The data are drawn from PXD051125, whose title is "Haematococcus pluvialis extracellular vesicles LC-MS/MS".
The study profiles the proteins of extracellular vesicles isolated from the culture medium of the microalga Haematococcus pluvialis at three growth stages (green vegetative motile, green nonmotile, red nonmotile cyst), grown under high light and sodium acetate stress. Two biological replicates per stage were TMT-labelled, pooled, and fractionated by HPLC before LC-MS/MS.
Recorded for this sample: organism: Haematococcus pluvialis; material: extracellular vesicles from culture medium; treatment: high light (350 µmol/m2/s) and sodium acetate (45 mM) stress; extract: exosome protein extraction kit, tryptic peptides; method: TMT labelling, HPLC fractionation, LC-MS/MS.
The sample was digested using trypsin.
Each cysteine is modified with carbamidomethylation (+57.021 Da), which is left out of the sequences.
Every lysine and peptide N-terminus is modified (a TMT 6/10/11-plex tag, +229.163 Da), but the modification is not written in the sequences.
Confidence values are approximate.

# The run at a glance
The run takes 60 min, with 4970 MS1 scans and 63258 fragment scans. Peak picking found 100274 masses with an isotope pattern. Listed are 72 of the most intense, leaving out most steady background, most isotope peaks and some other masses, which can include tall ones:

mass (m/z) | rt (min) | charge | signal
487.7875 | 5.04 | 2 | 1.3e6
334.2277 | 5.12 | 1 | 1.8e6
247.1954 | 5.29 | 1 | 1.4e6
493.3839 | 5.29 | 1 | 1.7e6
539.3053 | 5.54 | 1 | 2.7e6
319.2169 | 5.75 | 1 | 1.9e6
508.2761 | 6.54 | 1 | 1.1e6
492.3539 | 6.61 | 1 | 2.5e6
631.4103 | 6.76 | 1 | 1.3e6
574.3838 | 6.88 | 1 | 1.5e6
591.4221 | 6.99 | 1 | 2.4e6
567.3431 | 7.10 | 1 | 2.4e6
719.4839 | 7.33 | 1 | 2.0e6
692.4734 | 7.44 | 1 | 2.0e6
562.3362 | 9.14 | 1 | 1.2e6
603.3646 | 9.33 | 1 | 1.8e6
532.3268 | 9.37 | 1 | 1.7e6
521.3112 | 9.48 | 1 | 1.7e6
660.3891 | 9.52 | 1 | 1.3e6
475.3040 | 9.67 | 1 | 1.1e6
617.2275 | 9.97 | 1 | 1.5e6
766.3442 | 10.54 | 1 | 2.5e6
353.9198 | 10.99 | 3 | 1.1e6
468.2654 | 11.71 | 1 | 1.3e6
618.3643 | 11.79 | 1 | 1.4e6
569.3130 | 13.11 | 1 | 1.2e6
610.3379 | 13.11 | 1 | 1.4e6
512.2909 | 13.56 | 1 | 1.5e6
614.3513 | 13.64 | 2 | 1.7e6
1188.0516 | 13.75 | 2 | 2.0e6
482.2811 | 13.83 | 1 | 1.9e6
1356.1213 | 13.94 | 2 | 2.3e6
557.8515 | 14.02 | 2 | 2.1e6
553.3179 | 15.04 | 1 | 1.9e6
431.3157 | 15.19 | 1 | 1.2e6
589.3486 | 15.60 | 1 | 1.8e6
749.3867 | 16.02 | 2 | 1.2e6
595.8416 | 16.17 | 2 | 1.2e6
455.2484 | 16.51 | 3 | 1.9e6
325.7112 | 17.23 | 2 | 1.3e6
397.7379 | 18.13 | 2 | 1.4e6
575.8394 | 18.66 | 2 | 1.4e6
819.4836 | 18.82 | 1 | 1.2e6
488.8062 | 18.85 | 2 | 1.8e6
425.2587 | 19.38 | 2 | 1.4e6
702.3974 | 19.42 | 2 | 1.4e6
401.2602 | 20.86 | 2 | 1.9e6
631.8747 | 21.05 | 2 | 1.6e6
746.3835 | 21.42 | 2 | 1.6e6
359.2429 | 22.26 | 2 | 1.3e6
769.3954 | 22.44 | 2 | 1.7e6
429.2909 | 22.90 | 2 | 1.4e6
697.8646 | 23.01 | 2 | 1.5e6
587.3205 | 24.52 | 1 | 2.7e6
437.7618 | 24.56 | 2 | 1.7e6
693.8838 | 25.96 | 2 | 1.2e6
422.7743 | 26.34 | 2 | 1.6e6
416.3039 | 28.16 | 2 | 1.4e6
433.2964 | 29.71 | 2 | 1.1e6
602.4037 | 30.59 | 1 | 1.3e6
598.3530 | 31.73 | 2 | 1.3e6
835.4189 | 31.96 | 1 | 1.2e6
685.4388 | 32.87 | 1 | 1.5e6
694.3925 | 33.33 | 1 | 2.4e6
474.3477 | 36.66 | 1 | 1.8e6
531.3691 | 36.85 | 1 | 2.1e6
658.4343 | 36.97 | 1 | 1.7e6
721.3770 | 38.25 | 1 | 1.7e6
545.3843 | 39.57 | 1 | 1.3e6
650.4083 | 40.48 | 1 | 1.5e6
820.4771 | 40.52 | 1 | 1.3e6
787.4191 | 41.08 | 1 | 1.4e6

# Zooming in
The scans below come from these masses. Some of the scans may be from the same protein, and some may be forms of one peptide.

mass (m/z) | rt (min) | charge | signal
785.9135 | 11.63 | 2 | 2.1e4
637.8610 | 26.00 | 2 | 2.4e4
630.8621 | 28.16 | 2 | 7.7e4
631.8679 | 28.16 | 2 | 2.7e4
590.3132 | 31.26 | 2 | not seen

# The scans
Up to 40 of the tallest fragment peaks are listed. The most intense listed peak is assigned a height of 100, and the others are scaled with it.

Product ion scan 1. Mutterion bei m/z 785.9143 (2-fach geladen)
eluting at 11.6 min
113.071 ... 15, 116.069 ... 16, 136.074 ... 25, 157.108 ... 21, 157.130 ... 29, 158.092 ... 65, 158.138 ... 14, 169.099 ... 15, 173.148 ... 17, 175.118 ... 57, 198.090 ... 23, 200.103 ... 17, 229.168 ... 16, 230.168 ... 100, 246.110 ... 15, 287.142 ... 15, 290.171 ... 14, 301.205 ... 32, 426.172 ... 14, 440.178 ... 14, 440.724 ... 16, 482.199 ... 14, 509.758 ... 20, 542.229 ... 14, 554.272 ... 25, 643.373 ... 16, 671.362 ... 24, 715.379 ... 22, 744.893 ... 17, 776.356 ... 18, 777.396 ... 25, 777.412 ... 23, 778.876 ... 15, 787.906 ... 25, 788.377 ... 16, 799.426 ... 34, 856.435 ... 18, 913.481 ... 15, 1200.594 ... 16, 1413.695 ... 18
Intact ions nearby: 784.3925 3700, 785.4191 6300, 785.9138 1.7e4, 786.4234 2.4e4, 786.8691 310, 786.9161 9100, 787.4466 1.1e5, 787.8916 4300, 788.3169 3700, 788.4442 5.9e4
Peptide: AAGGNGAQGAGQLGGR
Confidence: 0.90
Protein: Amino acid transporter transmembrane domain-containing protein (HaLaN_15786, A0A699Z9R3, Haematococcus lacustris)
Labelled peaks: 175.118 is y1 | 715.379 is y8 | 301.205 is b1 | 856.435 is b8 | 157.108 is y1-18 | 158.092 is y1-17 | 777.396 is prec-17(2+) | 230.168 is tag ion

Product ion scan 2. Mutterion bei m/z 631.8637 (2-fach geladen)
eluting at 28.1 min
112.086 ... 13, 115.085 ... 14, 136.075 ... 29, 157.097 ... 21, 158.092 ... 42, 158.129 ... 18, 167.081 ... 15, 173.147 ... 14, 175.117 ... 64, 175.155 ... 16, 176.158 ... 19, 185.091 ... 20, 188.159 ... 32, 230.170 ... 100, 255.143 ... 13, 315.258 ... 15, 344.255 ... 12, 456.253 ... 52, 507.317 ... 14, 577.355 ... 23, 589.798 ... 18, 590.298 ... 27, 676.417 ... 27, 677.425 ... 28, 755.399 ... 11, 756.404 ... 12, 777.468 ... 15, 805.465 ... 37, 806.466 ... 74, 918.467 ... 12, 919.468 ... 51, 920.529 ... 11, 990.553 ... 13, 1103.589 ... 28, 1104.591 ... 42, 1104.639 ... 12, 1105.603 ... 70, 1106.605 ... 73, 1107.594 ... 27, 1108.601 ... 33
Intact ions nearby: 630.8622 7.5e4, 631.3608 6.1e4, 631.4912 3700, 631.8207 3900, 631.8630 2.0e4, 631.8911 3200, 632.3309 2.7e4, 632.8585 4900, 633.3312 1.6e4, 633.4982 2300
Peptide: LYAVEPSPR picked at isotope +2
Confidence: 0.99
Protein: Amino acid transporter transmembrane domain-containing protein (HaLaN_15786, A0A699Z9R3, Haematococcus lacustris)
Labelled peaks: 175.117 is y1 | 456.253 is y4 | 755.399 is y7 | 918.467 is y8 | 577.355 is b3 | 676.417 is b4 | 805.465 is b5 | 158.092 is y1-17 | 255.143 is y2-17 | 315.258 is a1 | 777.468 is a5 | 112.086 is Imm-R-17 | 136.075 is Imm-Y | 230.170 is tag ion | 677.425 is b4 iso1 | 756.404 is y7 iso1 | 806.466 is b5 iso1 | 919.468 is y8 iso1

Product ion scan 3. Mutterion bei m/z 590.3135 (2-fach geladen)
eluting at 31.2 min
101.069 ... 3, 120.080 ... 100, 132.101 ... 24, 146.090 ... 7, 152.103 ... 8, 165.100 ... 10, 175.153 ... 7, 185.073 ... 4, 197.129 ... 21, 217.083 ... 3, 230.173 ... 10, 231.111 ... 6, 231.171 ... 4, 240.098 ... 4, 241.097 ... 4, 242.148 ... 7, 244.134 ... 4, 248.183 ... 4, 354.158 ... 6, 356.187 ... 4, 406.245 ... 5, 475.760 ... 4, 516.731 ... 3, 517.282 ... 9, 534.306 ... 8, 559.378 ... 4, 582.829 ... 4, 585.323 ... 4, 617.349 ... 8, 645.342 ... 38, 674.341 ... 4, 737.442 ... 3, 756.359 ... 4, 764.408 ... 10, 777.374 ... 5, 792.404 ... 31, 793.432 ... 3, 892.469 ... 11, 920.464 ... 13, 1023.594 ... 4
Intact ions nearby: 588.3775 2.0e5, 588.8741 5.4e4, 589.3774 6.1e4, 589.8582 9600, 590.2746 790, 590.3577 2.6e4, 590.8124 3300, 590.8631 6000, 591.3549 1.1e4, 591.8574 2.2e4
Peptide: no reliable match

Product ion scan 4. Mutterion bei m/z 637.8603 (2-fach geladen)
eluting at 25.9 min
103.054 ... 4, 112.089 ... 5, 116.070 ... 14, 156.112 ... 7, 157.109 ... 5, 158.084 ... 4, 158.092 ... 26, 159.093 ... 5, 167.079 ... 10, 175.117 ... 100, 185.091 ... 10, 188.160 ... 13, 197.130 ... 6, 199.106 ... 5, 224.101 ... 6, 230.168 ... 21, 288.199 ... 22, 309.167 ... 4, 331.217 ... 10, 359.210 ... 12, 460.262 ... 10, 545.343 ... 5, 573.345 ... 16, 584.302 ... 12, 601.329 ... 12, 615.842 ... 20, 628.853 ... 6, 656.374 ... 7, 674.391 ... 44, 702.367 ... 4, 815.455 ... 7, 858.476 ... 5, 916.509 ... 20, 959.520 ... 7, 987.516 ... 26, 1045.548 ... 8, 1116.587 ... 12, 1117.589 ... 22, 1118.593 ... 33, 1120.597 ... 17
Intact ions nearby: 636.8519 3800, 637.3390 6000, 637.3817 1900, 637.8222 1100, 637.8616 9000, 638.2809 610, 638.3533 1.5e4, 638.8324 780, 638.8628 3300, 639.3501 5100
Peptide: none found

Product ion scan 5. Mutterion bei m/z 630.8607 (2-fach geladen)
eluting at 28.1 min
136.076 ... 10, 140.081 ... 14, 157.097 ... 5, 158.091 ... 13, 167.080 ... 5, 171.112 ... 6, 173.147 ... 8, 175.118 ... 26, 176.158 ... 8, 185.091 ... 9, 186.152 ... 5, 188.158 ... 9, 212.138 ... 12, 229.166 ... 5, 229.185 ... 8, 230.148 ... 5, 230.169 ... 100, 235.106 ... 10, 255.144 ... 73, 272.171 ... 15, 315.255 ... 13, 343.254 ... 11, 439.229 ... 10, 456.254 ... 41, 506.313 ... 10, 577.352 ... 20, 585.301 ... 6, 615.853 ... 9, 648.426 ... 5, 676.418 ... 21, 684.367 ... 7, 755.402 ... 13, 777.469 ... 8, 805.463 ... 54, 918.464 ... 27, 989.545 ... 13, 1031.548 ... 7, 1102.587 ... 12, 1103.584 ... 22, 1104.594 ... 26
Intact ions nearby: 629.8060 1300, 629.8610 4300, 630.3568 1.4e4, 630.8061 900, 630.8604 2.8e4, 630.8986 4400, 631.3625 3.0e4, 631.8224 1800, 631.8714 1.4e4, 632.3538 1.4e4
Peptide: LYAVEPSPR
Confidence: 0.99
Protein: Amino acid transporter transmembrane domain-containing protein (HaLaN_15786, A0A699Z9R3, Haematococcus lacustris)
Labelled peaks: 175.118 is y1 | 272.171 is y2 | 456.254 is y4 | 585.301 is y5 | 684.367 is y6 | 755.402 is y7 | 918.464 is y8 | 343.254 is b1 | 506.313 is b2 | 577.352 is b3 | 676.418 is b4 | 805.463 is b5 | 989.545 is b7 | 158.091 is y1-17 | 255.144 is y2-17 | 439.229 is y4-17 | 315.255 is a1 | 648.426 is a4 | 777.469 is a5 | 157.097 is internal PS-28 | 167.080 is internal PS-18 | 171.112 is internal AV | 185.091 is internal PS | 235.106 is internal YA | 136.076 is Imm-Y | 230.169 is tag ion

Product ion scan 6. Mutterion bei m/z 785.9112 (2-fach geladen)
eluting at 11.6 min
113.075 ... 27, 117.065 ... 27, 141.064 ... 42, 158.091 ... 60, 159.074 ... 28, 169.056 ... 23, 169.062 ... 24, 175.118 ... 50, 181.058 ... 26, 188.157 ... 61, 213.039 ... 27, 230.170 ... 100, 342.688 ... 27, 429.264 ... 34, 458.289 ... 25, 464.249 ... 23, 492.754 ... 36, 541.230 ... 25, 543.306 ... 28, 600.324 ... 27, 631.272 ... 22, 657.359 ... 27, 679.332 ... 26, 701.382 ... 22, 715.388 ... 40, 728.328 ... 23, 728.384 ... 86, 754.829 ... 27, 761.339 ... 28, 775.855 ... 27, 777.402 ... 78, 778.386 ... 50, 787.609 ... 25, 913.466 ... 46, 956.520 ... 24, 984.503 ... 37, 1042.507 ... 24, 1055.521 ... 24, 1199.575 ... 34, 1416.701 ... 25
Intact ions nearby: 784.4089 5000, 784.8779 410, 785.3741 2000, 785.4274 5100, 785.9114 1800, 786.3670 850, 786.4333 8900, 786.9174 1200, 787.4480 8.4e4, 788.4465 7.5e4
Peptide: AAGGNGAQGAGQLGGR
Confidence: 0.98
Protein: Amino acid transporter transmembrane domain-containing protein (HaLaN_15786, A0A699Z9R3, Haematococcus lacustris)
Labelled peaks: 175.118 is y1 | 715.388 is y8 | 1199.575 is y14 | 429.264 is b3 | 600.324 is b5 | 657.359 is b6 | 728.384 is b7 | 913.466 is b9 | 984.503 is b10 | 158.091 is y1-17 | 777.402 is prec-17(2+) | 230.170 is tag ion

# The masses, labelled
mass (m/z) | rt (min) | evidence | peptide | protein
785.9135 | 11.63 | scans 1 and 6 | AAGGNGAQGAGQLGGR | Amino acid transporter transmembrane domain-containing protein (A0A699Z9R3)
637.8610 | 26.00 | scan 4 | unlabelled | -
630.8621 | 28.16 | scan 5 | LYAVEPSPR | Amino acid transporter transmembrane domain-containing protein (A0A699Z9R3)
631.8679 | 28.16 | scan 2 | LYAVEPSPR picked at isotope +2 | Amino acid transporter transmembrane domain-containing protein (A0A699Z9R3)
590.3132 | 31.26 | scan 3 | unlabelled | -

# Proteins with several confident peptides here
- Scans 1, 2, 5 and 6: 2 peptides of Amino acid transporter transmembrane domain-containing protein (HaLaN_15786, A0A699Z9R3, Haematococcus lacustris). These scans cover residues 121-129 and 420-435 of its 478 residues.